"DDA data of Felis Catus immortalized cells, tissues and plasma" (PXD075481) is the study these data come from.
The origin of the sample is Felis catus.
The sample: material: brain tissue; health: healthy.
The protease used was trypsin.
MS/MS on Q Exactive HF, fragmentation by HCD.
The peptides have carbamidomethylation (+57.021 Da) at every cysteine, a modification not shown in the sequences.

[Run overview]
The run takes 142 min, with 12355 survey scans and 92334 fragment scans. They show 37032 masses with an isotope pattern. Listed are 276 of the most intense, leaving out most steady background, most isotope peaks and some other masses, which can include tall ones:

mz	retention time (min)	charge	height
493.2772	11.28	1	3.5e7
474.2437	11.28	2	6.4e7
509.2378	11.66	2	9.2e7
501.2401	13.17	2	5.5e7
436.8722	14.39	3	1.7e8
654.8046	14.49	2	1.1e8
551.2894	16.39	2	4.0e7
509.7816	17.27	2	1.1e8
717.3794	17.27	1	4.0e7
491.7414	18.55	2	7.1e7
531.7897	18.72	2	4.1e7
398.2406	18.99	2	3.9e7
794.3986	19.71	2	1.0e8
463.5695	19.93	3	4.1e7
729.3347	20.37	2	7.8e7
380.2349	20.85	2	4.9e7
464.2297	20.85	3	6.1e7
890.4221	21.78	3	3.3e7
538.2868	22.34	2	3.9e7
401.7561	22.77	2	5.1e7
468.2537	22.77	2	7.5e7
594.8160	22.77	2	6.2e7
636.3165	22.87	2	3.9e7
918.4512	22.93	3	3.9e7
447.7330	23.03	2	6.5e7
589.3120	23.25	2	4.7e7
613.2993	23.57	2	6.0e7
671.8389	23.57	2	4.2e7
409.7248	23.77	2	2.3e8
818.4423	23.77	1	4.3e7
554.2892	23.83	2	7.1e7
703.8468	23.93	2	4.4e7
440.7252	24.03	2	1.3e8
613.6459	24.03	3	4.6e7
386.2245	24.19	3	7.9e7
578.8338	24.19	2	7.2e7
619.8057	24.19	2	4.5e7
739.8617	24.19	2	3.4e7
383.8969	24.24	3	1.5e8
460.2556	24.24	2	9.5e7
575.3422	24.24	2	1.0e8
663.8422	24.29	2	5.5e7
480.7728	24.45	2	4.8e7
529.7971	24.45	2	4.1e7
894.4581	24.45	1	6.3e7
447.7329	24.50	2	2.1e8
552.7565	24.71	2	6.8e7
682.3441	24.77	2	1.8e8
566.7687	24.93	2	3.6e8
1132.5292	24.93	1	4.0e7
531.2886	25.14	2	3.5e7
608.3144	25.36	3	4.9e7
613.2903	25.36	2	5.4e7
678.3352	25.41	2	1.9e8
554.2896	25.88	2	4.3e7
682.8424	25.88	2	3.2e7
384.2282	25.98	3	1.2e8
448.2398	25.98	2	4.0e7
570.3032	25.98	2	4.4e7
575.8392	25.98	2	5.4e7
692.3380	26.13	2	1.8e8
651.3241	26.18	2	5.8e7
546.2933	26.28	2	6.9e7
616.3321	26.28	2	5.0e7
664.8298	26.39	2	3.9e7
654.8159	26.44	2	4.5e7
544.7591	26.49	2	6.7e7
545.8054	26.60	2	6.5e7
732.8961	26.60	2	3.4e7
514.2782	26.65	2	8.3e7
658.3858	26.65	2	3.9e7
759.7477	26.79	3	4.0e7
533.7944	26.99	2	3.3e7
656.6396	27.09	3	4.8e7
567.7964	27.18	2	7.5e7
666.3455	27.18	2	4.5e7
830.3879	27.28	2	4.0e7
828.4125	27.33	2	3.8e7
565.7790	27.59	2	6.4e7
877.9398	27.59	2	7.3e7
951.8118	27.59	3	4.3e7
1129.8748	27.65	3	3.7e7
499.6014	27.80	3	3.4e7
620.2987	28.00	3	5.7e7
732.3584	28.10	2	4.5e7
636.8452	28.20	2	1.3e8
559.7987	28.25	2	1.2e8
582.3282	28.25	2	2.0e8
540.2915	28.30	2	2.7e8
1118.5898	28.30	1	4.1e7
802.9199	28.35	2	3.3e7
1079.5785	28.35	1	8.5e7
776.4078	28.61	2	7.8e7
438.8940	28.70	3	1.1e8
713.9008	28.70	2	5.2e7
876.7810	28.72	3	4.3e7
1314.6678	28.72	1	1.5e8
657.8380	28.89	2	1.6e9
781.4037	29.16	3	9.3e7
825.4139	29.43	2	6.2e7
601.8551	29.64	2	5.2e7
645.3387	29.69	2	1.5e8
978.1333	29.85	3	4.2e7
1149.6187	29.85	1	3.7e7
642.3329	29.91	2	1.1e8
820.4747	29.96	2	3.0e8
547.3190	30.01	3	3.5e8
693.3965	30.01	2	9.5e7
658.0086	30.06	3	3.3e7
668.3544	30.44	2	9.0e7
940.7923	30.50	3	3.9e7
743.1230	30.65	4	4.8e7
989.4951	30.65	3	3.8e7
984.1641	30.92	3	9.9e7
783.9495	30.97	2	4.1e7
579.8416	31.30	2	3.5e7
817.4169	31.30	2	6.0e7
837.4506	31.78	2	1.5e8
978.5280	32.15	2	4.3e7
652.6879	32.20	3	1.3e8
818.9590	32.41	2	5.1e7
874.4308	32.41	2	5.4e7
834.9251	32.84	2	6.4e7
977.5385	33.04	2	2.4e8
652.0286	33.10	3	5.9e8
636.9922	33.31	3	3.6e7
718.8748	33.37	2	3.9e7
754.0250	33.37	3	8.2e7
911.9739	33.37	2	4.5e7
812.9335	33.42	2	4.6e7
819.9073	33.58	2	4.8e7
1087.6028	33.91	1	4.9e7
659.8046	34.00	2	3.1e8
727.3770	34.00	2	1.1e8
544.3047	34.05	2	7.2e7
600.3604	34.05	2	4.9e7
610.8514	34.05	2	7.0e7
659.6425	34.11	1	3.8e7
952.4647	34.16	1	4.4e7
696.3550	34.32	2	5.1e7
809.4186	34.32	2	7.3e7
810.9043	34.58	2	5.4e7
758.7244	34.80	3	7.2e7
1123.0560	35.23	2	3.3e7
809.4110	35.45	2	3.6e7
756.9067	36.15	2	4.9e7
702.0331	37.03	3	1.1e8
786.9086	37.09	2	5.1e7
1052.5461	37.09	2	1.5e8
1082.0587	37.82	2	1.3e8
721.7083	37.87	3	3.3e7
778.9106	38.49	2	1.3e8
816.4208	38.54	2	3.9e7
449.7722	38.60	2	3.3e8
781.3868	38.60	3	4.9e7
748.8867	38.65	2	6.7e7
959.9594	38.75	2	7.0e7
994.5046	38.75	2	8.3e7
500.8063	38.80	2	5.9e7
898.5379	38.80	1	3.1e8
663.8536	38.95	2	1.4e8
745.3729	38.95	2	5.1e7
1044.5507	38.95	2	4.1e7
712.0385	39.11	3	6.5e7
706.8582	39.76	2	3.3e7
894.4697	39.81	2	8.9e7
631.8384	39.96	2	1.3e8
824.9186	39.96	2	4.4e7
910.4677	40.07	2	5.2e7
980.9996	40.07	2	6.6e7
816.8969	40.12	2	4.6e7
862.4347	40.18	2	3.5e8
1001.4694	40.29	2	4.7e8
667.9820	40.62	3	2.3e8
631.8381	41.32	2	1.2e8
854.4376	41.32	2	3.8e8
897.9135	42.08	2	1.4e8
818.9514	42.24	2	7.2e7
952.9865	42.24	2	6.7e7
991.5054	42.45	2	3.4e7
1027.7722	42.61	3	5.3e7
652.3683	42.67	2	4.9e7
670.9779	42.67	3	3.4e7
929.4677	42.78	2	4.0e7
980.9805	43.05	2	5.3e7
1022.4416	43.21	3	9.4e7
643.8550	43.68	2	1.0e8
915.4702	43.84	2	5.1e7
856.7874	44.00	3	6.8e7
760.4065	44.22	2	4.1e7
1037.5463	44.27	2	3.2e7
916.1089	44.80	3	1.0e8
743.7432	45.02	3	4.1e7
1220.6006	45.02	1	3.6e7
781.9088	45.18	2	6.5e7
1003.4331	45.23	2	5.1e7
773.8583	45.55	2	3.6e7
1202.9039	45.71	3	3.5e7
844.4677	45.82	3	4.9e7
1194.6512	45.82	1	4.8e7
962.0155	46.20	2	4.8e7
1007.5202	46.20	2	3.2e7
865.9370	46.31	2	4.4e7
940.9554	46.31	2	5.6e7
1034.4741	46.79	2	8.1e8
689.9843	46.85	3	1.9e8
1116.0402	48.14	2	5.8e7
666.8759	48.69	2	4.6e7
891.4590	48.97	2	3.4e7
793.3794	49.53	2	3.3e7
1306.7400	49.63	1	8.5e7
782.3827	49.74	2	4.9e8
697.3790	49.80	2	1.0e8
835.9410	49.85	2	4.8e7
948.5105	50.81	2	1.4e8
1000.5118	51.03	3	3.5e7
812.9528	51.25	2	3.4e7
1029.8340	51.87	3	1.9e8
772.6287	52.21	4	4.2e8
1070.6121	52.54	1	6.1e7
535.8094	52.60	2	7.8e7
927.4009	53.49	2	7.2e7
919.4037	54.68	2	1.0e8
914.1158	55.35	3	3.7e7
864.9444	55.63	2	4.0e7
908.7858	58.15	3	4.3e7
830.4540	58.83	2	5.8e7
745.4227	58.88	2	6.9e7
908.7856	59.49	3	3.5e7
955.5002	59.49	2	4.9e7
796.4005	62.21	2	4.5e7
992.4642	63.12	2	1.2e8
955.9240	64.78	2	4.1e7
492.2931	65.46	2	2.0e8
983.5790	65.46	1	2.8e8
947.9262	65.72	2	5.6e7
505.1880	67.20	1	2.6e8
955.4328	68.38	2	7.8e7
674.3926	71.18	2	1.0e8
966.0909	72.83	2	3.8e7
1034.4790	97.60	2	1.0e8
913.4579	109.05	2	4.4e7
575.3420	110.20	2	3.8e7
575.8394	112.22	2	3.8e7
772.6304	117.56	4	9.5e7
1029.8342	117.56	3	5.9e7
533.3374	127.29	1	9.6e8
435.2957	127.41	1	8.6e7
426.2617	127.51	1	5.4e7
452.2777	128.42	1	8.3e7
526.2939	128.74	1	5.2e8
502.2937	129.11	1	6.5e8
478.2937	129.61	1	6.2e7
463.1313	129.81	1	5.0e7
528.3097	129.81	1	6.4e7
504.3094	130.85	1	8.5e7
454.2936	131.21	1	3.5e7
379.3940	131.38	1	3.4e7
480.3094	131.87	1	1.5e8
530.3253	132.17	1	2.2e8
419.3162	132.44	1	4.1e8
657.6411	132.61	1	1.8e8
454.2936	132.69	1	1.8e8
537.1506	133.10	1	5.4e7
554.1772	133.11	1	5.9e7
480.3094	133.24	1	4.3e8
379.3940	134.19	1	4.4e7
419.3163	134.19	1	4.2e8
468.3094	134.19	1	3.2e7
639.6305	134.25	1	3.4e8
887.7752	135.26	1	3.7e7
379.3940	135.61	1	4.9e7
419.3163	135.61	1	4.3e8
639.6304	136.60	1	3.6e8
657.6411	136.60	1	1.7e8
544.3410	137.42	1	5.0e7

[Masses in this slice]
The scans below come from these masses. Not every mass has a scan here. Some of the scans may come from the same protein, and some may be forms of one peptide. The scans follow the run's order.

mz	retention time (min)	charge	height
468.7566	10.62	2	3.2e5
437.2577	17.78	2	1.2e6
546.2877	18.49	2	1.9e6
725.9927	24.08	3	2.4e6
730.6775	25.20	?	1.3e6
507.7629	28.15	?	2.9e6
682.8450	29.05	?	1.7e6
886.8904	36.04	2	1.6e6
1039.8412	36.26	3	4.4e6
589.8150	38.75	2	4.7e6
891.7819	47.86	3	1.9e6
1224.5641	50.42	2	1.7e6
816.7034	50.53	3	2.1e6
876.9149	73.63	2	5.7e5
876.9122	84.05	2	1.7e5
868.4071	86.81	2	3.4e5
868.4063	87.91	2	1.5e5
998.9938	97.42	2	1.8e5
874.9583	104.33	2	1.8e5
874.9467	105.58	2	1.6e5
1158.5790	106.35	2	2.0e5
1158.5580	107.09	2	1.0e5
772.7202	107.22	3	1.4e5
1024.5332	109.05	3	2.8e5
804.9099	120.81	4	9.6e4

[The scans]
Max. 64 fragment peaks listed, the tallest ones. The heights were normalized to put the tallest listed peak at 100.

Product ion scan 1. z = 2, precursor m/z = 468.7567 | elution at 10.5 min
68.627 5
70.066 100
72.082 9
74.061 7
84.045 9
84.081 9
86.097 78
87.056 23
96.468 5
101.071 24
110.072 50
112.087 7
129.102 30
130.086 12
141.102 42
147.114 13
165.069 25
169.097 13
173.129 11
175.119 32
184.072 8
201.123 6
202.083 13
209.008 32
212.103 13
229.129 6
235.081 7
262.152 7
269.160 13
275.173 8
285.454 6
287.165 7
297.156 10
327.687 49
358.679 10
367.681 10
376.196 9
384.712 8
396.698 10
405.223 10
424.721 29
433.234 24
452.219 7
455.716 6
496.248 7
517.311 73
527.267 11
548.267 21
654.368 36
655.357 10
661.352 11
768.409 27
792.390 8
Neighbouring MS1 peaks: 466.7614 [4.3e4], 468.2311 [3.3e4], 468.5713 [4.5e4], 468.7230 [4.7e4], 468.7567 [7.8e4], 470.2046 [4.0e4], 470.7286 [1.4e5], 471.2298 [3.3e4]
First choice: APNHGVVSR - 90%
Protein: Lactotransferrin (LTF, A0ABI7ZH21)
Explained peaks:
| m/z | ion |
|---|---|
| 70.066 | P immonium |
| 72.082 | V immonium |
| 87.056 | N immonium |
| 110.072 | H immonium |
| 112.087 | R-NH3 immonium |
| 141.102 | a2 |
| 169.097 | b2 |
| 175.119 | y1 |
| 212.103 | PN internal |
| 262.152 | y2 |
| 327.687 | y6(2+) |
| 376.196 | y7-NH3(2+) |
| 384.712 | y7(2+) |
| 424.721 | y8-NH3(2+) |
| 433.234 | y8(2+) |
| 517.311 | y5 |
| 654.368 | y6 |
| 768.409 | y7 |

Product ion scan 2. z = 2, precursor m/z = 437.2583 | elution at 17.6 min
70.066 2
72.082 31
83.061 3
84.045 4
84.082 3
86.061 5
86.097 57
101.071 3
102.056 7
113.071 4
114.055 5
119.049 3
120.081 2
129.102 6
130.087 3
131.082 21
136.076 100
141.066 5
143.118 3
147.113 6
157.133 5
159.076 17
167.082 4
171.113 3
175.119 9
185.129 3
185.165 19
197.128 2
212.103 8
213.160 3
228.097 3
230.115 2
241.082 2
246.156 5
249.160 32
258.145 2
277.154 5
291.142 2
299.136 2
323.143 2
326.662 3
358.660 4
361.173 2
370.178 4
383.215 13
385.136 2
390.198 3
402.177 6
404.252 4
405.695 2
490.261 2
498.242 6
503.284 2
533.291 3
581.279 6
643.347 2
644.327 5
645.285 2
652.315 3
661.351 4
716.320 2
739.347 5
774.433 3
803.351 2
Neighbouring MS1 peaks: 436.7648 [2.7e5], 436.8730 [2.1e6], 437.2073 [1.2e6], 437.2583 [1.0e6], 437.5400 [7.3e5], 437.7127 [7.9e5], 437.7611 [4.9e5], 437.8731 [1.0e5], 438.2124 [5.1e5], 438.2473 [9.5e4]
First choice: VLQESGLK - 99%
Protein: NAD(P)-binding domain-containing protein (BLVRB, A0ABI8AMX9)
Explained peaks:
| m/z | ion |
|---|---|
| 72.082 | V immonium |
| 84.045 | E-H2O immonium |
| 84.082 | K-NH3 immonium |
| 86.097 | L/I immonium |
| 101.071 | Q immonium |
| 102.056 | E immonium |
| 129.102 | y1-H2O |
| 130.087 | y1-NH3 |
| 147.113 | y1 |
| 185.165 | a2 |
| 213.160 | b2 |
| 258.145 | y5-H2O(2+) |
| 404.252 | y4 |
| 533.291 | y5 |
| 643.347 | y6-H2O |
| 644.327 | y6-NH3 |
| 661.351 | y6 |
| 774.433 | y7 |

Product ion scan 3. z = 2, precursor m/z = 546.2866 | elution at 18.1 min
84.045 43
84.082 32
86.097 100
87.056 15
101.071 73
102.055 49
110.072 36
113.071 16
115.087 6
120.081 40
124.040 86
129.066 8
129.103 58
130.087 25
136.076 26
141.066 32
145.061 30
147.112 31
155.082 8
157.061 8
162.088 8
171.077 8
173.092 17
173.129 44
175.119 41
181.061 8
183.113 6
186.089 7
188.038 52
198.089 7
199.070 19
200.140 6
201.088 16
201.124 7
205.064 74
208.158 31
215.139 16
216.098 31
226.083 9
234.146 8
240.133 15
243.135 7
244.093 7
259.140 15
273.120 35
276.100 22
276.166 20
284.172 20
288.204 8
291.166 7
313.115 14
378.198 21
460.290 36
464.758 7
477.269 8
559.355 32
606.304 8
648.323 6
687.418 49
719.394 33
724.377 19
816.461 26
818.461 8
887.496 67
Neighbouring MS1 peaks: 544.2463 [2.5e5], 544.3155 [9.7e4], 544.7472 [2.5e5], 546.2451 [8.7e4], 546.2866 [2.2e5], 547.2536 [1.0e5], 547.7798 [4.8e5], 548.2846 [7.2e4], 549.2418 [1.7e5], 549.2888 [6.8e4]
First choice: GM(+15.99)AEQVAITR - 99%
Protein: a variant or close relative of oxoglutarate dehydrogenase (succinyl-transferring) (OGDHL, A0ABI7WQU9)
Explained peaks:
| m/z | ion |
|---|---|
| 84.045 | E-H2O immonium |
| 86.097 | L/I immonium |
| 101.071 | Q immonium |
| 102.055 | E immonium |
| 141.066 | b2-CH4SO |
| 175.119 | y1 |
| 205.064 | b2 |
| 259.140 | y2-NH3 |
| 276.100 | b3 |
| 276.166 | y2 |
| 460.290 | y4 |
| 559.355 | y5 |
| 687.418 | y6 |
| 816.461 | y7 |
| 887.496 | y8 |
Likely interfering peptide: SGQVLEVSGSK [z=2] - b2 145.061, y1 147.112, y2 234.146, b3 273.120, y3 291.166, y4 378.198, y5 477.269, y7 719.394, y8 818.461

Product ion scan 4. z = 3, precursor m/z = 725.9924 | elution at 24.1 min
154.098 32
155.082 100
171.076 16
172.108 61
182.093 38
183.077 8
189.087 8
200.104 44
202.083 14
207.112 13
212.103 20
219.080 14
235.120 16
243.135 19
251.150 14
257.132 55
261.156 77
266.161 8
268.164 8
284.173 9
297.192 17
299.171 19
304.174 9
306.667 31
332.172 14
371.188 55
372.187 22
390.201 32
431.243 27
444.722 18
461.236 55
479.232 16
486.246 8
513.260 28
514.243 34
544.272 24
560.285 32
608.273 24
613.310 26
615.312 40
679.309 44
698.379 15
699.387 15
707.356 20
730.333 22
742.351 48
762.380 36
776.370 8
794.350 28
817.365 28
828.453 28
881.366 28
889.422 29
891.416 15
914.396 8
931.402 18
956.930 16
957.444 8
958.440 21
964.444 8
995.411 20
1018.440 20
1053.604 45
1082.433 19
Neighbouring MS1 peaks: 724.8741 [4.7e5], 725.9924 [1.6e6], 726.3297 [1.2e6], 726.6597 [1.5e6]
First choice: QAPPHVEFSTSNSDAM(+15.99)AEGGK - 99%
Protein: A-kinase anchor protein 2 C-terminal domain-containing protein (PALM2AKAP2, A0ABI7WIE6)
Explained peaks:
| m/z | ion |
|---|---|
| 171.076 | ST-H2O internal |
| 172.108 | a2 |
| 182.093 | b2-H2O |
| 183.077 | b2-NH3 |
| 189.087 | ST internal |
| 200.104 | b2 |
| 202.083 | SN internal |
| 219.080 | AM(+15.99) internal |
| 235.120 | PH internal |
| 257.132 | b5-H2O(2+) |
| 261.156 | y3 |
| 306.667 | b6-H2O(2+) |
| 332.172 | PPH internal |
| 371.188 | b7-H2O(2+) |
| 372.187 | y4-H2O |
| 390.201 | y4 |
| 431.243 | PPHV internal |
| 444.722 | b8-H2O(2+) |
| 461.236 | y5 |
| 513.260 | b5-H2O |
| 514.243 | b5-NH3 |
| 544.272 | y6-CH4SO |
| 560.285 | PPHVE internal |
| 608.273 | y6 |
| 613.310 | b6-NH3 |
| 615.312 | y7-CH4SO |
| 679.309 | y7 |
| 707.356 | PPHVEF internal |
| 730.333 | y8-CH4SO |
| 742.351 | b7-NH3 |
| 817.365 | y9-CH4SO |
| 881.366 | y9 |
| 889.422 | b8-NH3 |
| 931.402 | y18-H2O(2+) |
| 995.411 | y10 |
| 1018.440 | y11-CH4SO |
| 1082.433 | y11 |

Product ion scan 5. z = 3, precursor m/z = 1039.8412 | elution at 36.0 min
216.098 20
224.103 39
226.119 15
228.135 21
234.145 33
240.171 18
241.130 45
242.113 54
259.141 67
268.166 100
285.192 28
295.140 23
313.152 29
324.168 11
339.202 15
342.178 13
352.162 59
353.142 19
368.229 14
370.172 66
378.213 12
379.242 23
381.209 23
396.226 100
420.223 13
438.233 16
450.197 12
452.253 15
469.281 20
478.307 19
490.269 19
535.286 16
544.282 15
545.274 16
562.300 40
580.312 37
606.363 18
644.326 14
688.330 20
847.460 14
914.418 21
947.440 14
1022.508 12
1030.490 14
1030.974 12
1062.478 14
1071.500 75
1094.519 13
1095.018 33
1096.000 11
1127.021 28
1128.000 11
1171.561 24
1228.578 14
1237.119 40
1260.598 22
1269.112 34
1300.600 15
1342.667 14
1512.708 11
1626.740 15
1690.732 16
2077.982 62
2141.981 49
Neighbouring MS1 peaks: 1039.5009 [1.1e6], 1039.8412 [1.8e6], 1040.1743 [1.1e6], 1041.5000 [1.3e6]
First choice: GPSQPLPAVQPSGPINM(+15.99)EETRPEGSYFSK selected as M+1 - 85%
Protein: A-kinase anchor protein 2 C-terminal domain-containing protein (PALM2AKAP2, A0ABI7WIE6)
Explained peaks:
| m/z | ion |
|---|---|
| 216.098 | SQ internal |
| 224.103 | b3-H2O |
| 226.119 | QP internal |
| 228.135 | VQ internal |
| 234.145 | y2 |
| 242.113 | b3 |
| 268.166 | PAV internal |
| 295.140 | PSQ-H2O internal |
| 313.152 | PSQ internal |
| 339.202 | QPL internal |
| 342.178 | a4 |
| 352.162 | b4-H2O |
| 353.142 | b4-NH3 |
| 370.172 | b4 |
| 381.209 | y3 |
| 396.226 | PAVQ internal |
| 450.197 | b5-NH3 |
| 452.253 | PSGPI internal |
| 544.282 | y4 |
| 562.300 | b6-H2O |
| 580.312 | b6 |
| 606.363 | PLPAVQ internal |
| 688.330 | y6 |
| 847.460 | b9 |
| 914.418 | y8 |
| 1062.478 | y19-H2O(2+) |
| 1071.500 | y19(2+) |
| 1127.021 | y20-NH3(2+) |
| 1171.561 | y10 |
| 1260.598 | y23-NH3(2+) |
| 1269.112 | y23(2+) |
| 1300.600 | y11 |
| 1626.740 | y14-CH4SO |
| 1690.732 | y14 |
| 2077.982 | y19-CH4SO |
| 2141.981 | y19 |

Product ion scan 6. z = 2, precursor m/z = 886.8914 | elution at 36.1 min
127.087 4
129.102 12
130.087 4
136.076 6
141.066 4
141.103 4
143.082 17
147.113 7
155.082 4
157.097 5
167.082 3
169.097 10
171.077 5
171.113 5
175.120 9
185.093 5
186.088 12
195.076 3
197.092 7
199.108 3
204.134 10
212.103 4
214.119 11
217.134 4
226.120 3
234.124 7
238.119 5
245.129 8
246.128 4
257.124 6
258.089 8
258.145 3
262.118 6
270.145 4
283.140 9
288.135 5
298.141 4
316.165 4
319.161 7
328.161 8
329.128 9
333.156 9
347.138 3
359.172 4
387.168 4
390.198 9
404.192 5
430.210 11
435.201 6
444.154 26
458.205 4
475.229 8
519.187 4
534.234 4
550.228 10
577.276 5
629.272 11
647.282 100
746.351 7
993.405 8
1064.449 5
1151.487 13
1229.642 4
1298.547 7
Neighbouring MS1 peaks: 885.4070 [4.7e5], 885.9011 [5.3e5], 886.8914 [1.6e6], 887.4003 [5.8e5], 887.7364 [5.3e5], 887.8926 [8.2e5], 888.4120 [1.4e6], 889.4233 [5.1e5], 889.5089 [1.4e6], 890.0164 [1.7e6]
First choice: AAANFFSASCVPCADGK - 99%
Protein: Lactotransferrin (LTF, A0ABI7ZH21)
Explained peaks:
| m/z | ion |
|---|---|
| 129.102 | y1-H2O |
| 130.087 | y1-NH3 |
| 143.082 | b2 |
| 147.113 | y1 |
| 186.088 | AN internal |
| 204.134 | y2 |
| 214.119 | b3 |
| 234.124 | NF-CO internal |
| 257.124 | AAN internal |
| 258.089 | PC internal |
| 262.118 | NF internal |
| 319.161 | y3 |
| 328.161 | b4 |
| 329.128 | PCA internal |
| 333.156 | ANF internal |
| 347.138 | SCV internal |
| 390.198 | y4 |
| 404.192 | AANF internal |
| 444.154 | PCAD internal |
| 458.205 | b5-NH3 |
| 475.229 | b5 |
| 550.228 | y5 |
| 629.272 | y6-H2O |
| 647.282 | y6 |
| 746.351 | y7 |
| 993.405 | y9 |
| 1064.449 | y10 |
| 1151.487 | y11 |
| 1298.547 | y12 |

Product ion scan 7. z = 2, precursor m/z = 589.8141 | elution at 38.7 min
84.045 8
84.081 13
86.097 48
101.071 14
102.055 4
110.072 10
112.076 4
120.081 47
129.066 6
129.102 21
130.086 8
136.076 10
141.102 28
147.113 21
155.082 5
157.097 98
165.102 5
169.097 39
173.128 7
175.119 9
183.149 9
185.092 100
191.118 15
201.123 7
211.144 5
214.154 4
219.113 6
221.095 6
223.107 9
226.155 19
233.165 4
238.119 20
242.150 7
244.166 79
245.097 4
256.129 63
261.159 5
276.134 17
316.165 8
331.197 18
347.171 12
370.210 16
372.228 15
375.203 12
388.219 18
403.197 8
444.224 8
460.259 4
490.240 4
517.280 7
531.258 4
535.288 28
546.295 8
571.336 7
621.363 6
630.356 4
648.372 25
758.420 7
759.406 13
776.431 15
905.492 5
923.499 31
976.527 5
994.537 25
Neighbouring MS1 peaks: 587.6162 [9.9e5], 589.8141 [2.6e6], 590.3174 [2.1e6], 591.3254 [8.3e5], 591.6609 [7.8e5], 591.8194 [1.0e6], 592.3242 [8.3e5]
First choice: SPAFQLFGSPK - 99%
Protein: Lactotransferrin (LTF, A0ABI7ZH21)
Explained peaks:
| m/z | ion |
|---|---|
| 84.045 | Q-NH3 immonium |
| 84.081 | K-NH3 immonium |
| 86.097 | L/I immonium |
| 101.071 | Q immonium |
| 120.081 | F immonium |
| 129.102 | y1-H2O |
| 130.086 | y1-NH3 |
| 141.102 | PA-CO internal |
| 147.113 | y1 |
| 157.097 | a2 |
| 169.097 | PA internal |
| 185.092 | b2 |
| 191.118 | AF-CO internal |
| 214.154 | QL-CO internal |
| 219.113 | AF internal |
| 226.155 | y2-H2O |
| 233.165 | LF-CO internal |
| 238.119 | b3-H2O |
| 242.150 | QL internal |
| 244.166 | y2 |
| 256.129 | b3 |
| 261.159 | LF internal |
| 276.134 | FQ internal |
| 316.165 | PAF internal |
| 331.197 | y3 |
| 347.171 | AFQ internal |
| 370.210 | y4-H2O |
| 375.203 | a4 |
| 388.219 | y4 |
| 403.197 | b4 |
| 444.224 | PAFQ internal |
| 460.259 | AFQL internal |
| 517.280 | y5-H2O |
| 531.258 | b5 |
| 535.288 | y5 |
| 546.295 | y10(2+) |
| 630.356 | y6-H2O |
| 648.372 | y6 |
| 758.420 | y7-H2O |
| 759.406 | y7-NH3 |
| 776.431 | y7 |
| 905.492 | y8-H2O |
| 923.499 | y8 |
| 976.527 | y9-H2O |
| 994.537 | y9 |

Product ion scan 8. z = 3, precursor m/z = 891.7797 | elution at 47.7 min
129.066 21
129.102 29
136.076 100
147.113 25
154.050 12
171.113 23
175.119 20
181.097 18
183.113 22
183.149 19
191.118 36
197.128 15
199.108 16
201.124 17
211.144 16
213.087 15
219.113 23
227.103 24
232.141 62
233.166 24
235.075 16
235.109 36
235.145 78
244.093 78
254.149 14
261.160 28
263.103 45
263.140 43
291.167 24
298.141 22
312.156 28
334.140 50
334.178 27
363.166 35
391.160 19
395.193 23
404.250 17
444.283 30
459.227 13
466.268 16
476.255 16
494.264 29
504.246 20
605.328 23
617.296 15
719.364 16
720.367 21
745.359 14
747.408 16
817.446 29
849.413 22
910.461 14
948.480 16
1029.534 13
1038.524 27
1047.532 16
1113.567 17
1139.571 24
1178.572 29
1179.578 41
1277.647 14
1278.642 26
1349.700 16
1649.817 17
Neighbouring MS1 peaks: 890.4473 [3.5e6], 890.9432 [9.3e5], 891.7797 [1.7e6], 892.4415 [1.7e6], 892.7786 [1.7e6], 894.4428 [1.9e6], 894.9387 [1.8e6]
First choice: YVAVM(+15.99)PPHIGDQPLTGAYSVTLDGR - 90%
Protein: NAD(P)-binding domain-containing protein (BLVRB, A0ABI8AMX9)
Explained peaks:
| m/z | ion |
|---|---|
| 136.076 | Y immonium |
| 175.119 | y1 |
| 232.141 | y2 |
| 235.145 | a2 |
| 263.140 | b2 |
| 334.178 | b3 |
| 747.408 | y7 |
| 910.461 | y8 |
| 1038.524 | y10 |
| 1047.532 | y20(2+) |
| 1139.571 | y11 |
| 1178.572 | b11-H2O |
| 1179.578 | b11-H2O M+1 |
| 1349.700 | y13 |
| 1649.817 | y16 |
Likely interfering peptide: GADFLVTEVENGGSLGSK [z=2] - b2 129.066, y1 147.113, b3 244.093, y3 291.167, b4 391.160, y4 404.250, b5 504.246, y7 605.328

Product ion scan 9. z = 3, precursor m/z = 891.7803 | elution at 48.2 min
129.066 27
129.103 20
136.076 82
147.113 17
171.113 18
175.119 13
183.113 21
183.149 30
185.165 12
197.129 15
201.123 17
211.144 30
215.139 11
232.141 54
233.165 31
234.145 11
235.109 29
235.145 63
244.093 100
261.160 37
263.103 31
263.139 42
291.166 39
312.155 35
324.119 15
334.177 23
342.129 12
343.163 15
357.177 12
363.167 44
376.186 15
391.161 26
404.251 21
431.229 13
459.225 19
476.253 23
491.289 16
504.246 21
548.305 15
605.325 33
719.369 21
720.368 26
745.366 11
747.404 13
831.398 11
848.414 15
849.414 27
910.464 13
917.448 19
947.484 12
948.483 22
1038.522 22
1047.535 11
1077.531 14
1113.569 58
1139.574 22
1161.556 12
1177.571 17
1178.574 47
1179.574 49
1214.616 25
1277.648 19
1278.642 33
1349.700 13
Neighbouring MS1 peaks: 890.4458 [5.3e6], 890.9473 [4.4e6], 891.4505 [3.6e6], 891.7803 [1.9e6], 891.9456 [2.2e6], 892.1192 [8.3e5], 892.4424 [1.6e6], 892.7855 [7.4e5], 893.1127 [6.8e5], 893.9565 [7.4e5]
The same precursor as scan 8 and at about the same time. Shared peaks include that scan's y1, y2, y7, y8, y10, y11, y13 and y20(2+).
First choice: YVAVM(+15.99)PPHIGDQPLTGAYSVTLDGR - 90%
Protein: NAD(P)-binding domain-containing protein (BLVRB, A0ABI8AMX9)
Explained peaks:
| m/z | ion |
|---|---|
| 136.076 | Y immonium |
| 175.119 | y1 |
| 232.141 | y2 |
| 235.145 | a2 |
| 263.139 | b2 |
| 334.177 | b3 |
| 747.404 | y7 |
| 910.464 | y8 |
| 1038.522 | y10 |
| 1047.535 | y20(2+) |
| 1139.574 | y11 |
| 1178.574 | b11-H2O |
| 1179.574 | b11-H2O M+1 |
| 1349.700 | y13 |
Likely interfering peptide: GADFLVTEVENGGSLGSK [z=2] - b2 129.066, y1 147.113, y2 234.145, b3 244.093, y3 291.166, b4 391.161, y4 404.251, b5 504.246, y6 548.305, y7 605.325, y8 719.369, y9 848.414, y10 947.484, y12 1177.571

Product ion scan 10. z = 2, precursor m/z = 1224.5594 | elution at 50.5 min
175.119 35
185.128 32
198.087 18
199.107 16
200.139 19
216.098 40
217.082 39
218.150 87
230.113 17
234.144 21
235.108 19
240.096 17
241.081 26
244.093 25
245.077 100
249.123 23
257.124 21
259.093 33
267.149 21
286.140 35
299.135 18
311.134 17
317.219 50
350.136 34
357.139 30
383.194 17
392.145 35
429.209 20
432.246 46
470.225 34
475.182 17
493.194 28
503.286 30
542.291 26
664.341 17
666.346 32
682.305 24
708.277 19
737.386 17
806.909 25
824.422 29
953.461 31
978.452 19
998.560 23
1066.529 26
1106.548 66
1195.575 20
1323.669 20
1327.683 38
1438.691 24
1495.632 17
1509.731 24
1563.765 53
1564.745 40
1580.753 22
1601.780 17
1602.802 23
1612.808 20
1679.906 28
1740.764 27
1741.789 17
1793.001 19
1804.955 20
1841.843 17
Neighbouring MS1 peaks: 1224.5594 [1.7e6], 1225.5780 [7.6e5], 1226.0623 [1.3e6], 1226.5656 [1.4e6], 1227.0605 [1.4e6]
First choice: DEFTNTCAADKEIESAYADVAK - 99%
Protein: Chloride intracellular channel protein (CLIC5, A0ABI7Z8C3)
Explained peaks:
| m/z | ion |
|---|---|
| 198.087 | TN-H2O internal |
| 200.139 | y2-H2O |
| 216.098 | TN internal |
| 217.082 | a2 |
| 218.150 | y2 |
| 235.108 | AY internal |
| 245.077 | b2 |
| 249.123 | FT internal |
| 286.140 | ADV internal |
| 317.219 | y3 |
| 350.136 | YAD internal |
| 392.145 | b3 |
| 432.246 | y4 |
| 475.182 | b4-H2O |
| 493.194 | b4 |
| 503.286 | y5 |
| 666.346 | y6 |
| 708.277 | b6 |
| 737.386 | y7 |
| 824.422 | y8 |
| 953.461 | y9 |
| 978.452 | y18(2+) |
| 1066.529 | y10 |
| 1195.575 | y11 |
| 1323.669 | y12 |
| 1438.691 | y13 |
| 1495.632 | b13 |
| 1509.731 | y14 |
| 1563.765 | y15-NH3 |
| 1580.753 | y15 |
| 1841.843 | y17 |

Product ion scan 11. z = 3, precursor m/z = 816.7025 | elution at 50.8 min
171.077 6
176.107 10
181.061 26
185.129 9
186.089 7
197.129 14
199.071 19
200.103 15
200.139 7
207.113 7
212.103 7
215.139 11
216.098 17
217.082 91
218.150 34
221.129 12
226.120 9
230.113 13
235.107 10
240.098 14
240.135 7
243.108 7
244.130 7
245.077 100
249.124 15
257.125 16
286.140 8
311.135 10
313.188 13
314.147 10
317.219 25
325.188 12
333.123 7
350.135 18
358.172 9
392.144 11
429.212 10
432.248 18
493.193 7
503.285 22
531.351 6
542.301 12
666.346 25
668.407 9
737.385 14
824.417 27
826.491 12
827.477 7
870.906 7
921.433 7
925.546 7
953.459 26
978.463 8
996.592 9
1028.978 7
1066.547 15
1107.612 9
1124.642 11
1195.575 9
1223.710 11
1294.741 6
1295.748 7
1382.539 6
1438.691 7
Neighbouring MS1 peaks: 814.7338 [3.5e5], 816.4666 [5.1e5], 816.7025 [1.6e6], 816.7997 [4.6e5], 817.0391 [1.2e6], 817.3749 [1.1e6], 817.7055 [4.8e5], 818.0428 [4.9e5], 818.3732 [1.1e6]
The same neutral mass as scan 10, in a different charge state and at about the same time. The peaks in common include scan 10's y6, y7, y8, y9, y10, y11, y13 and y18(2+).
First choice: DEFTNTCAADKEIESAYADVAK - 99%
Protein: Chloride intracellular channel protein (CLIC5, A0ABI7Z8C3)
Explained peaks:
| m/z | ion |
|---|---|
| 200.139 | y2-H2O |
| 207.113 | AY-CO internal |
| 216.098 | TN internal |
| 217.082 | a2 |
| 218.150 | y2 |
| 221.129 | FT-CO internal |
| 235.107 | AY internal |
| 244.130 | DK internal |
| 245.077 | b2 |
| 249.124 | FT internal |
| 286.140 | ADV internal |
| 317.219 | y3 |
| 333.123 | TCA internal |
| 350.135 | YAD internal |
| 392.144 | b3 |
| 432.248 | y4 |
| 493.193 | b4 |
| 503.285 | y5 |
| 666.346 | y6 |
| 737.385 | y7 |
| 824.417 | y8 |
| 870.906 | y16(2+) |
| 921.433 | y17(2+) |
| 953.459 | y9 |
| 978.463 | y18(2+) |
| 1028.978 | y19(2+) |
| 1066.547 | y10 |
| 1195.575 | y11 |
| 1382.539 | b12 |
| 1438.691 | y13 |

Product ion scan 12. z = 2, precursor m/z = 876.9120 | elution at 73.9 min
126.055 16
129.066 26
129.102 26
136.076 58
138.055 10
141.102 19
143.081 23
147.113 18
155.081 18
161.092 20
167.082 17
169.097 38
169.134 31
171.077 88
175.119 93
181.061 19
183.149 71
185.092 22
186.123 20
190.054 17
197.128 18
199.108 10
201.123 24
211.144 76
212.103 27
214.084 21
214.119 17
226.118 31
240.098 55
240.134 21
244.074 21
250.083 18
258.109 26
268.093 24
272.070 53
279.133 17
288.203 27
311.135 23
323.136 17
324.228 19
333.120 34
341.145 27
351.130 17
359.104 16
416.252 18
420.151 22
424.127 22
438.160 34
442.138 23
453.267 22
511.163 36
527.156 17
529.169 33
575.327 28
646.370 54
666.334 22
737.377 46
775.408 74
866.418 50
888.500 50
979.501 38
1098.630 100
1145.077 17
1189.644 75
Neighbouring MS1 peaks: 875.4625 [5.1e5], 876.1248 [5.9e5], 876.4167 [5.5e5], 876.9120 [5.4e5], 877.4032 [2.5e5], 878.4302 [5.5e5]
First choice: QCSTSPLLEACAFLR - 99%
Protein: Lactotransferrin (LTF, A0ABI7ZH21)
Explained peaks:
| m/z | ion |
|---|---|
| 175.119 | y1 |
| 272.070 | b2-NH3 |
| 288.203 | y2 |
| 324.228 | PLL internal |
| 359.104 | b3-NH3 |
| 666.334 | y5 |
| 737.377 | y6 |
| 866.418 | y7 |
| 979.501 | y8 |
| 1189.644 | y10 |

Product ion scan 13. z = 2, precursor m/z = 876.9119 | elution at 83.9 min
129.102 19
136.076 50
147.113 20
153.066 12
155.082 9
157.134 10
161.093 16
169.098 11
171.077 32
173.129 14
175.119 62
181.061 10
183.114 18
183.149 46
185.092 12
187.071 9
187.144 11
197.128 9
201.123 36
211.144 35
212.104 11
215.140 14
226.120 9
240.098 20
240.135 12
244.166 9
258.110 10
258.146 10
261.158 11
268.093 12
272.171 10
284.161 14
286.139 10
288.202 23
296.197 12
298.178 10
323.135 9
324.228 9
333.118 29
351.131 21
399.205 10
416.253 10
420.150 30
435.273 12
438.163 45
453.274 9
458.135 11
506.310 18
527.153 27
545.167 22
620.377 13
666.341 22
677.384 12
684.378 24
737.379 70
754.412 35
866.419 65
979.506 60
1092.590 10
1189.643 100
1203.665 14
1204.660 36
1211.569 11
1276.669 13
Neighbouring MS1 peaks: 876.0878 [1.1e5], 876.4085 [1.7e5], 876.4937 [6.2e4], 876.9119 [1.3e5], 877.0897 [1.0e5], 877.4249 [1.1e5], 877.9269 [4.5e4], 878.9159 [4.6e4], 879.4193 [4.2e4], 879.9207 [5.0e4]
Same precursor as scan 12, but 10 min later. Recurring here: that scan's y1, y2, y5, y6, y7, y8 and y10.
First choice: QCSTSPLLEACAFLR - 99%
Protein: Lactotransferrin (LTF, A0ABI7ZH21)
Explained peaks:
| m/z | ion |
|---|---|
| 175.119 | y1 |
| 286.139 | TSP internal |
| 288.202 | y2 |
| 298.178 | SPL internal |
| 324.228 | PLL internal |
| 435.273 | y3 |
| 453.274 | PLLE internal |
| 506.310 | y4 |
| 666.341 | y5 |
| 737.379 | y6 |
| 866.419 | y7 |
| 979.506 | y8 |
| 1092.590 | y9 |
| 1189.643 | y10 |
| 1276.669 | y11 |

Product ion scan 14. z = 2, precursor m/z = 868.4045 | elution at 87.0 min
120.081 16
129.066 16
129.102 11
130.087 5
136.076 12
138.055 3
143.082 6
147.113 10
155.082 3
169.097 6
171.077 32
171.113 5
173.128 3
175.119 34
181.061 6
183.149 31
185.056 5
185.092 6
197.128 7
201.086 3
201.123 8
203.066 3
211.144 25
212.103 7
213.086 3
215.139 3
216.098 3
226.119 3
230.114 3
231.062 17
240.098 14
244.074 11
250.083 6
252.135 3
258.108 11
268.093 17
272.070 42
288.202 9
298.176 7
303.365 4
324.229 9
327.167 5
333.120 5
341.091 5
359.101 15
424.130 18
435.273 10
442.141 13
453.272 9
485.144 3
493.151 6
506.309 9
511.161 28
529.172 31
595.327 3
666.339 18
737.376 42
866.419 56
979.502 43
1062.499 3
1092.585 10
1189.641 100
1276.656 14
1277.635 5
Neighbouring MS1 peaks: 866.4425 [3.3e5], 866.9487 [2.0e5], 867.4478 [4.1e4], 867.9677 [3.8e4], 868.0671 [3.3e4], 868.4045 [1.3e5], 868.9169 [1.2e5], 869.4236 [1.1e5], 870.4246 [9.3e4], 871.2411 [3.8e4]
Relative to scan 13, this peptide measures about 17.01 Da lighter. The peaks in common include scan 13's y3, y4, y5, y6, y7, y8, y9 and y10.
First choice: (-17.03)-QCSTSPLLEACAFLR - 99%
Protein: Lactotransferrin (LTF, A0ABI7ZH21)
Explained peaks:
| m/z | ion |
|---|---|
| 120.081 | F immonium |
| 175.119 | y1 |
| 183.149 | PL-CO internal |
| 185.092 | SP internal |
| 201.086 | EA internal |
| 211.144 | PL internal |
| 244.074 | a2 |
| 272.070 | b2 |
| 288.202 | y2 |
| 298.176 | SPL internal |
| 324.229 | PLL internal |
| 341.091 | b3-H2O |
| 359.101 | b3 |
| 435.273 | y3 |
| 442.141 | b4-H2O |
| 453.272 | PLLE internal |
| 506.309 | y4 |
| 529.172 | b5-H2O |
| 595.327 | y10(2+) |
| 666.339 | y5 |
| 737.376 | y6 |
| 866.419 | y7 |
| 979.502 | y8 |
| 1092.585 | y9 |
| 1189.641 | y10 |

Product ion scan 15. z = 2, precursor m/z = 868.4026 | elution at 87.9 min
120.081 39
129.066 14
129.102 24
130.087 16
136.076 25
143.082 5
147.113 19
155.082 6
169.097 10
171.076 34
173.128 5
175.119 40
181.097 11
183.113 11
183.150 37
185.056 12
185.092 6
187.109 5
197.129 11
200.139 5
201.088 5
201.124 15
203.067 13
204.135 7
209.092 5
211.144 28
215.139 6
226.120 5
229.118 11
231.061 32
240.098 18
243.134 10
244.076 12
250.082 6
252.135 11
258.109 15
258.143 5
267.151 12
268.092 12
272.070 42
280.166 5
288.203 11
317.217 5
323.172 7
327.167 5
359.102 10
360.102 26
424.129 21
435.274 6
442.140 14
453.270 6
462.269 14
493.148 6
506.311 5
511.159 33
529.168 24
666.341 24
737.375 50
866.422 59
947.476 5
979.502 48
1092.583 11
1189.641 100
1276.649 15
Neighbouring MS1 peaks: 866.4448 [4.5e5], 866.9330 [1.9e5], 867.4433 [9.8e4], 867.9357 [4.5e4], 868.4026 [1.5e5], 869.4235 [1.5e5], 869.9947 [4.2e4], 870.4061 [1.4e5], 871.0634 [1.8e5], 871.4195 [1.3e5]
The same precursor as scan 14. The peaks in common include that scan's y3, y4, y5, y6, y7, y8, y9 and y10.
First choice: (-17.03)-QCSTSPLLEACAFLR - 99%
Protein: Lactotransferrin (LTF, A0ABI7ZH21)
Explained peaks:
| m/z | ion |
|---|---|
| 120.081 | F immonium |
| 175.119 | y1 |
| 183.150 | PL-CO internal |
| 185.092 | SP internal |
| 201.088 | EA internal |
| 211.144 | PL internal |
| 215.139 | LE-CO internal |
| 243.134 | LE internal |
| 244.076 | a2 |
| 272.070 | b2 |
| 288.203 | y2 |
| 359.102 | b3 |
| 435.274 | y3 |
| 442.140 | b4-H2O |
| 453.270 | PLLE internal |
| 506.311 | y4 |
| 529.168 | b5-H2O |
| 666.341 | y5 |
| 737.375 | y6 |
| 866.422 | y7 |
| 979.502 | y8 |
| 1092.583 | y9 |
| 1189.641 | y10 |

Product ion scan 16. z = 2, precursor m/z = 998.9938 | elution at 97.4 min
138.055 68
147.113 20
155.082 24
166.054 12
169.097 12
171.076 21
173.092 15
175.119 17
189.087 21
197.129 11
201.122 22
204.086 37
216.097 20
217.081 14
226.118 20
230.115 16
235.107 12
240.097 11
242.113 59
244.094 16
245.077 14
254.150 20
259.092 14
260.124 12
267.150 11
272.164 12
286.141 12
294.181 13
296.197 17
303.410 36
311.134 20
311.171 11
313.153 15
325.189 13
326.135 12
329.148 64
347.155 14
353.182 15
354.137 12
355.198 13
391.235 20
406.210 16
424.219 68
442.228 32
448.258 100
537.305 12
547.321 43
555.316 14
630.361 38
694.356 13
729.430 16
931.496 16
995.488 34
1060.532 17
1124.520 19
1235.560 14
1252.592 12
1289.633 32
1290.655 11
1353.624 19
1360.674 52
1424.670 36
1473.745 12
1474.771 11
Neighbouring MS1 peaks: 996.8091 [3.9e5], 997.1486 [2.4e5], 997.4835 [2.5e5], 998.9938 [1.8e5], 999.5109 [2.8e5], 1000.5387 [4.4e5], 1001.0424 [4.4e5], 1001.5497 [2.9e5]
First choice: STASLLATQESDVM(+15.99)VGPFK - 99%
Protein: A-kinase anchor protein 2 C-terminal domain-containing protein (PALM2AKAP2, A0ABI7WIE6)
Explained peaks:
| m/z | ion |
|---|---|
| 147.113 | y1 |
| 171.076 | b2-H2O |
| 189.087 | b2 |
| 242.113 | b3-H2O |
| 254.150 | VGP internal |
| 260.124 | b3 |
| 294.181 | y2 |
| 329.148 | b4-H2O |
| 347.155 | b4 |
| 391.235 | y3 |
| 442.228 | b5-H2O |
| 448.258 | y4 |
| 547.321 | y5 |
| 555.316 | b6-H2O |
| 630.361 | y6-CH4SO |
| 694.356 | y6 |
| 729.430 | y7-CH4SO |
| 995.488 | y9 |
| 1060.532 | y10-CH4SO |
| 1124.520 | y10 |
| 1235.560 | y11-NH3 |
| 1252.592 | y11 |
| 1289.633 | y12-CH4SO |
| 1353.624 | y12 |
| 1360.674 | y13-CH4SO |
| 1424.670 | y13 |

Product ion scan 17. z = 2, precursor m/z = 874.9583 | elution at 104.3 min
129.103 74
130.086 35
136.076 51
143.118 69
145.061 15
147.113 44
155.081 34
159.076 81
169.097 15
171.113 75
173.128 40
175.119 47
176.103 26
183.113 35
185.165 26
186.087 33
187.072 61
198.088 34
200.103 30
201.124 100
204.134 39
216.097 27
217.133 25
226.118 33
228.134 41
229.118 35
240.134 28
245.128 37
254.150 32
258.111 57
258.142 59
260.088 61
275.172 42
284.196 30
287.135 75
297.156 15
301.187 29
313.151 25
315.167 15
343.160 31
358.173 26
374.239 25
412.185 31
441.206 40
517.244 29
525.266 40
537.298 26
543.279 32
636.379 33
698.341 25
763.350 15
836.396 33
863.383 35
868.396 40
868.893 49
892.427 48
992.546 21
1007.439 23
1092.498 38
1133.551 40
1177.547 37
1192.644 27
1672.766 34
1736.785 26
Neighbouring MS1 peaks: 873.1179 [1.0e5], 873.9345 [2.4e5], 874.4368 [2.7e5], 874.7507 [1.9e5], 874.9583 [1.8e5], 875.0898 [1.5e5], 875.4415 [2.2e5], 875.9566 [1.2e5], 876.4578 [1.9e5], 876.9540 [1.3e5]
First choice: GEADALSLDGGLIYVAGK - 99%
Protein: Lactotransferrin (LTF, A0ABI7ZH21)
Explained peaks:
| m/z | ion |
|---|---|
| 129.103 | y1-H2O |
| 130.086 | y1-NH3 |
| 136.076 | Y immonium |
| 147.113 | y1 |
| 159.076 | a2 |
| 187.072 | b2 |
| 204.134 | y2 |
| 228.134 | GGL internal |
| 258.111 | b3 |
| 258.142 | y3-NH3 |
| 275.172 | y3 |
| 284.196 | GLI internal |
| 343.160 | LDGG internal |
| 374.239 | y4 |
| 537.298 | y5 |
| 992.546 | y10 |
| 1192.644 | y12 |

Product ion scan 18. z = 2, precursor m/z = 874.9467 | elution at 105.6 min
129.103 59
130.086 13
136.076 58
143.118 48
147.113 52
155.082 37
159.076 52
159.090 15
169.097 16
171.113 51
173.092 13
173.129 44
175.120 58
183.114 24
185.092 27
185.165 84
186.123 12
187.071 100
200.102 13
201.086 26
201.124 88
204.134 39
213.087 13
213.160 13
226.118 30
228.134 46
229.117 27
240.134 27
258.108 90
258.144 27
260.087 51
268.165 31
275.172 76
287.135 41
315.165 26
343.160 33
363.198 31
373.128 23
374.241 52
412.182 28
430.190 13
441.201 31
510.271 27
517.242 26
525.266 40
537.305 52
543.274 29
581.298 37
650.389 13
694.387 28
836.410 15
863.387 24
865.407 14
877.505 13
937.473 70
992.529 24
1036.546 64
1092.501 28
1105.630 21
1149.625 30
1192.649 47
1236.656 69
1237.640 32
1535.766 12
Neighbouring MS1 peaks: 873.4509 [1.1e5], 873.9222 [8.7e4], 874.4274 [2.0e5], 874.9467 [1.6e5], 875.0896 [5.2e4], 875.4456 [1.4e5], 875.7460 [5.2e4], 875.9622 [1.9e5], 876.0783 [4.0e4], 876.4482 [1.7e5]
Same precursor as scan 17. Shared peaks include that scan's b3, y1, y2, y3, y4, y5, y10 and y12.
First choice: GEADALSLDGGLIYVAGK - 99%
Protein: Lactotransferrin (LTF, A0ABI7ZH21)
Explained peaks:
| m/z | ion |
|---|---|
| 129.103 | y1-H2O |
| 130.086 | y1-NH3 |
| 136.076 | Y immonium |
| 147.113 | y1 |
| 159.076 | a2 |
| 186.123 | y2-H2O |
| 187.071 | b2 |
| 204.134 | y2 |
| 228.134 | GGL internal |
| 258.108 | b3 |
| 258.144 | y3-NH3 |
| 275.172 | y3 |
| 343.160 | LDGG internal |
| 373.128 | b4 |
| 374.241 | y4 |
| 537.305 | y5 |
| 650.389 | y6 |
| 877.505 | y9 |
| 992.529 | y10 |
| 1105.630 | y11 |
| 1192.649 | y12 |
Likely interfering peptide: VIGNQSLVNELAFTSR [z=2] - y1 175.120, b2 213.160, y3 363.198, y6 694.387, y8 937.473, y9 1036.546, y10 1149.625, y11 1236.656

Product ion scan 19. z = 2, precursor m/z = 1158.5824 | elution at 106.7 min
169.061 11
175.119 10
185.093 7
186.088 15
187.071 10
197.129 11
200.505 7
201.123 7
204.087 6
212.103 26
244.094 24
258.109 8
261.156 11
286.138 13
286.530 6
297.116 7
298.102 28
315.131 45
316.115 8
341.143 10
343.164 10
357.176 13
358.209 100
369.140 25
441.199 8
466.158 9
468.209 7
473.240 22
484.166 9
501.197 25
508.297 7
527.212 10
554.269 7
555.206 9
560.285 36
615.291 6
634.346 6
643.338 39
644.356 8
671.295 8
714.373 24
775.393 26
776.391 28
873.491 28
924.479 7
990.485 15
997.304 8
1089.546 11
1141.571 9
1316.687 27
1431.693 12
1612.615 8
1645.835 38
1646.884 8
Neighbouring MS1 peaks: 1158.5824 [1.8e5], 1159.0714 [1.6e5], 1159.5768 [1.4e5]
First choice: ANEADAVTLDGGLVFEAGLDPNK - 98%
Protein: Lactotransferrin (LTF, A0ABI7ZH21)
Explained peaks:
| m/z | ion |
|---|---|
| 169.061 | b2-NH3 |
| 186.088 | b2 |
| 187.071 | AD internal |
| 201.123 | VT internal |
| 212.103 | PN internal |
| 244.094 | NE internal |
| 258.109 | ADA internal |
| 261.156 | y2 |
| 286.138 | DAV internal |
| 297.116 | b3-H2O |
| 298.102 | b3-NH3 |
| 315.131 | b3 |
| 316.115 | EAD internal |
| 357.176 | ADAV internal |
| 358.209 | y3 |
| 369.140 | b4-NH3 |
| 473.240 | y4 |
| 484.166 | b5-NH3 |
| 501.197 | b5 |
| 555.206 | b6-NH3 |
| 643.338 | y6 |
| 671.295 | b7 |
| 714.373 | y7 |
| 990.485 | y9 |
| 1089.546 | y10 |
| 1316.687 | y13 |
| 1431.693 | y14 |
| 1645.835 | y16 |

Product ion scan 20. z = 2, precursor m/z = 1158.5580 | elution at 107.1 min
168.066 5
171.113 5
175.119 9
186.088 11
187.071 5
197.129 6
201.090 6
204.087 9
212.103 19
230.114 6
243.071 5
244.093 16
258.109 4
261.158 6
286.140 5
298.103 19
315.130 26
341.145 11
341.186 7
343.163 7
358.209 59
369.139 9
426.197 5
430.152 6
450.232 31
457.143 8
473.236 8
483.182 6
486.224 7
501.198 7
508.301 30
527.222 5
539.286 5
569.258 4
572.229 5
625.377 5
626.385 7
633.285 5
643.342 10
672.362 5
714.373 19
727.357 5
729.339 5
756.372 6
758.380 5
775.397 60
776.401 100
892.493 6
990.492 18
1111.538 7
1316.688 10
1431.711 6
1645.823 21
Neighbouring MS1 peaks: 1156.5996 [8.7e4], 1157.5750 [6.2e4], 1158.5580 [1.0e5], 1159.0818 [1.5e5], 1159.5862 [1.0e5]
The same precursor as scan 19 and at about the same time. The peaks in common include that scan's y3, y4, y6, y7, y9, y13, y14 and y16.
First choice: ANEADAVTLDGGLVFEAGLDPNK - 99%
Protein: Lactotransferrin (LTF, A0ABI7ZH21)
Explained peaks:
| m/z | ion |
|---|---|
| 186.088 | b2 |
| 258.109 | ADA internal |
| 261.158 | y2 |
| 286.140 | DAV internal |
| 298.103 | b3-NH3 |
| 315.130 | b3 |
| 341.186 | y3-NH3 |
| 343.163 | LDGG internal |
| 358.209 | y3 |
| 369.139 | b4-NH3 |
| 473.236 | y4 |
| 483.182 | b5-H2O |
| 501.198 | b5 |
| 572.229 | b6 |
| 643.342 | y6 |
| 714.373 | y7 |
| 990.492 | y9 |
| 1316.688 | y13 |
| 1431.711 | y14 |
| 1645.823 | y16 |

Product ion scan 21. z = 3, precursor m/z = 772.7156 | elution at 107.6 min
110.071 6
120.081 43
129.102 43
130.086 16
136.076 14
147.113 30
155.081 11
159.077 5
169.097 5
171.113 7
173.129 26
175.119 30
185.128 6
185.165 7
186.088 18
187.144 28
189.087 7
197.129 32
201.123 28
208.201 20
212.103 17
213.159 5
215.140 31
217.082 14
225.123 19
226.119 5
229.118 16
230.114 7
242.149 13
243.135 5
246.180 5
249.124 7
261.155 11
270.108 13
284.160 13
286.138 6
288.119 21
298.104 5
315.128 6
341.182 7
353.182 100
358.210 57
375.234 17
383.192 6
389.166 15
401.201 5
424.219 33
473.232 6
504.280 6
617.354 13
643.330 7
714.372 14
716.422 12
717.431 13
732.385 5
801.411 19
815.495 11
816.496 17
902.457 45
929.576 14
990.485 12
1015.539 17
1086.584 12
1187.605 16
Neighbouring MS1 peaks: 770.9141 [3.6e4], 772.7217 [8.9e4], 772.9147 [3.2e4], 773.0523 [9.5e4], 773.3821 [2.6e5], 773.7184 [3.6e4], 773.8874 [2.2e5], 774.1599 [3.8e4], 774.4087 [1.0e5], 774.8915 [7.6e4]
Same neutral mass as scan 20, in a different charge state and at about the same time. Shared peaks include that scan's b2, b3, y2, y3, y4, y6, y7 and y9.
First choice: ANEADAVTLDGGLVFEAGLDPNK - 90%
Protein: Lactotransferrin (LTF, A0ABI7ZH21)
Explained peaks:
| m/z | ion |
|---|---|
| 120.081 | F immonium |
| 129.102 | y1-H2O |
| 130.086 | y1-NH3 |
| 147.113 | y1 |
| 186.088 | b2 |
| 242.149 | AGL internal |
| 261.155 | y2 |
| 286.138 | DAV internal |
| 298.104 | b3-NH3 |
| 315.128 | b3 |
| 341.182 | y3-NH3 |
| 358.210 | y3 |
| 383.192 | GLDP internal |
| 473.232 | y4 |
| 643.330 | y6 |
| 714.372 | y7 |
| 990.485 | y9 |

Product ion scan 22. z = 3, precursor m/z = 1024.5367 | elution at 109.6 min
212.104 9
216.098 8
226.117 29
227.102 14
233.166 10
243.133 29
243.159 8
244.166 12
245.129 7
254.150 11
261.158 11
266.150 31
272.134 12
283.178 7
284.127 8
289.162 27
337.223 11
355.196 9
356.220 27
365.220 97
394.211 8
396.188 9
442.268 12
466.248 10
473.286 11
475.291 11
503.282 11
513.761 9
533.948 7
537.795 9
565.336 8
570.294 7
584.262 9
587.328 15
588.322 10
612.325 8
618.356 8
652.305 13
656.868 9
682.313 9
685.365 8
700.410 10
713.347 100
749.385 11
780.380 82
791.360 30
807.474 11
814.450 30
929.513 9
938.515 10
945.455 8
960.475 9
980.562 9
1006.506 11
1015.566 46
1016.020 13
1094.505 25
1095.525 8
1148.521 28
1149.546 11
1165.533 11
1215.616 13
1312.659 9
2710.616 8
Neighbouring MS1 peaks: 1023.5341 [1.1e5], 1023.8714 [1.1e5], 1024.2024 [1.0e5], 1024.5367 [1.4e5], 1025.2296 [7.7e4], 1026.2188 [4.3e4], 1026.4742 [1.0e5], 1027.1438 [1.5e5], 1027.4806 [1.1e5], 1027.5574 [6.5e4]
First choice: not identified

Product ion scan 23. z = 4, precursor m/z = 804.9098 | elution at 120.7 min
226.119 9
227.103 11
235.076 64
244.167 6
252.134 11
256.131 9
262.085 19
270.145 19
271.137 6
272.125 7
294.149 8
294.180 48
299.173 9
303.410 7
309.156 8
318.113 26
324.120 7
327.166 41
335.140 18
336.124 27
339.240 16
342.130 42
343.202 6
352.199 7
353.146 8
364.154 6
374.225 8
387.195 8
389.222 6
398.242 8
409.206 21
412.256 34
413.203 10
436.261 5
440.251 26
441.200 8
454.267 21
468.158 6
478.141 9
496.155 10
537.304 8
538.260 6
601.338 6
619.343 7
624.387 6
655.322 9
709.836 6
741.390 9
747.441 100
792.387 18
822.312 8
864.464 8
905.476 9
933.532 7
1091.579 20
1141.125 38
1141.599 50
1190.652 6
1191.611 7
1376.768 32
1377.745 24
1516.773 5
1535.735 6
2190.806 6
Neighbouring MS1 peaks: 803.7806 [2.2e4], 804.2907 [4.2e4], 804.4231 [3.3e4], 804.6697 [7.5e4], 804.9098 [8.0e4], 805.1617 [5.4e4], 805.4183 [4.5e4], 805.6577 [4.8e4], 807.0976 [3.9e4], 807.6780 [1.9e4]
First choice: SM(+15.99)TCPATGIPEDVLTHIGEVASSVPLKDFK selected as M+1 - 90%
Protein: oxoglutarate dehydrogenase (succinyl-transferring) (OGDHL, A0ABI7WQU9)
Explained peaks:
| m/z | ion |
|---|---|
| 227.103 | PE internal |
| 235.076 | b2 |
| 252.134 | PAT-H2O internal |
| 262.085 | TC internal |
| 270.145 | PAT internal |
| 272.125 | b3-CH4SO |
| 294.180 | y2 |
| 318.113 | b3-H2O |
| 324.120 | PED-H2O internal |
| 327.166 | PATG internal |
| 336.124 | b3 |
| 339.240 | PLK internal |
| 342.130 | PED internal |
| 352.199 | LTH internal |
| 374.225 | y6(2+) |
| 409.206 | y3 |
| 440.251 | PATGI internal |
| 441.200 | PEDV internal |
| 454.267 | PLKD internal |
| 468.158 | a4 |
| 478.141 | b4-H2O |
| 496.155 | b4 |
| 537.304 | y4 |
| 601.338 | PLKDF internal |
| 747.441 | y6 |
| 822.312 | b8 |
| 864.464 | y16(2+) |
| 933.532 | y8 |
| 1141.125 | y21(2+) |
| 1376.768 | y13 |

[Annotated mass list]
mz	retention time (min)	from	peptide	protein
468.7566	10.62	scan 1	APNHGVVSR	LTF
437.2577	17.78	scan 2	VLQESGLK	BLVRB
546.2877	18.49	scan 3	GM(+15.99)AEQVAITR	a variant or close relative of OGDHL
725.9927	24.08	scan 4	QAPPHVEFSTSNSDAM(+15.99)AEGGK	PALM2AKAP2
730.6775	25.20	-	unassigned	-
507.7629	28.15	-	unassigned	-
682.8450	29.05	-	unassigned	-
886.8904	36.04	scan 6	AAANFFSASCVPCADGK	LTF
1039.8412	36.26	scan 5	GPSQPLPAVQPSGPINM(+15.99)EETRPEGSYFSK selected as M+1	PALM2AKAP2
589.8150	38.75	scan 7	SPAFQLFGSPK	LTF
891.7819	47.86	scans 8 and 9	YVAVM(+15.99)PPHIGDQPLTGAYSVTLDGR	BLVRB
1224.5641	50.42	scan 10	DEFTNTCAADKEIESAYADVAK	CLIC5
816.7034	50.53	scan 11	DEFTNTCAADKEIESAYADVAK	CLIC5
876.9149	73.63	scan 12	QCSTSPLLEACAFLR	LTF
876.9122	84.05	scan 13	QCSTSPLLEACAFLR	LTF
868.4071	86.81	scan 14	(-17.03)-QCSTSPLLEACAFLR	LTF
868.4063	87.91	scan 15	(-17.03)-QCSTSPLLEACAFLR	LTF
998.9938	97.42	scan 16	STASLLATQESDVM(+15.99)VGPFK	PALM2AKAP2
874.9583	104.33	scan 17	GEADALSLDGGLIYVAGK	LTF
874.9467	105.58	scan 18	GEADALSLDGGLIYVAGK	LTF
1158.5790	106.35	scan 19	ANEADAVTLDGGLVFEAGLDPNK	LTF
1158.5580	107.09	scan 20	ANEADAVTLDGGLVFEAGLDPNK	LTF
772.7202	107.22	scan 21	ANEADAVTLDGGLVFEAGLDPNK	LTF
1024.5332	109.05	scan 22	unassigned	-
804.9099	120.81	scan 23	SM(+15.99)TCPATGIPEDVLTHIGEVASSVPLKDFK selected as M+1	OGDHL

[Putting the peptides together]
- Scans 1, 6, 7, 12, 13, 14, 15, 17, 18, 19, 20 and 21: 6 peptides of Lactotransferrin (LTF, A0ABI7ZH21). These scans cover residues 70-92, 167-183, 302-312, 406-423, 611-619 and 693-707 of its 708 residues.
- Scans 2, 8 and 9: 2 peptides of NAD(P)-binding domain-containing protein (BLVRB, A0ABI8AMX9). These scans cover residues 160-192 of its 228 residues.
- Scans 3 and 23: 2 peptides of oxoglutarate dehydrogenase (succinyl-transferring) (OGDHL, A0ABI7WQU9) or of its close relatives.
- Scans 4, 5 and 16: 3 peptides of A-kinase anchor protein 2 C-terminal domain-containing protein (PALM2AKAP2, A0ABI7WIE6). These scans cover residues 573-593, 1114-1142 and 1151-1169 of its 1319 residues.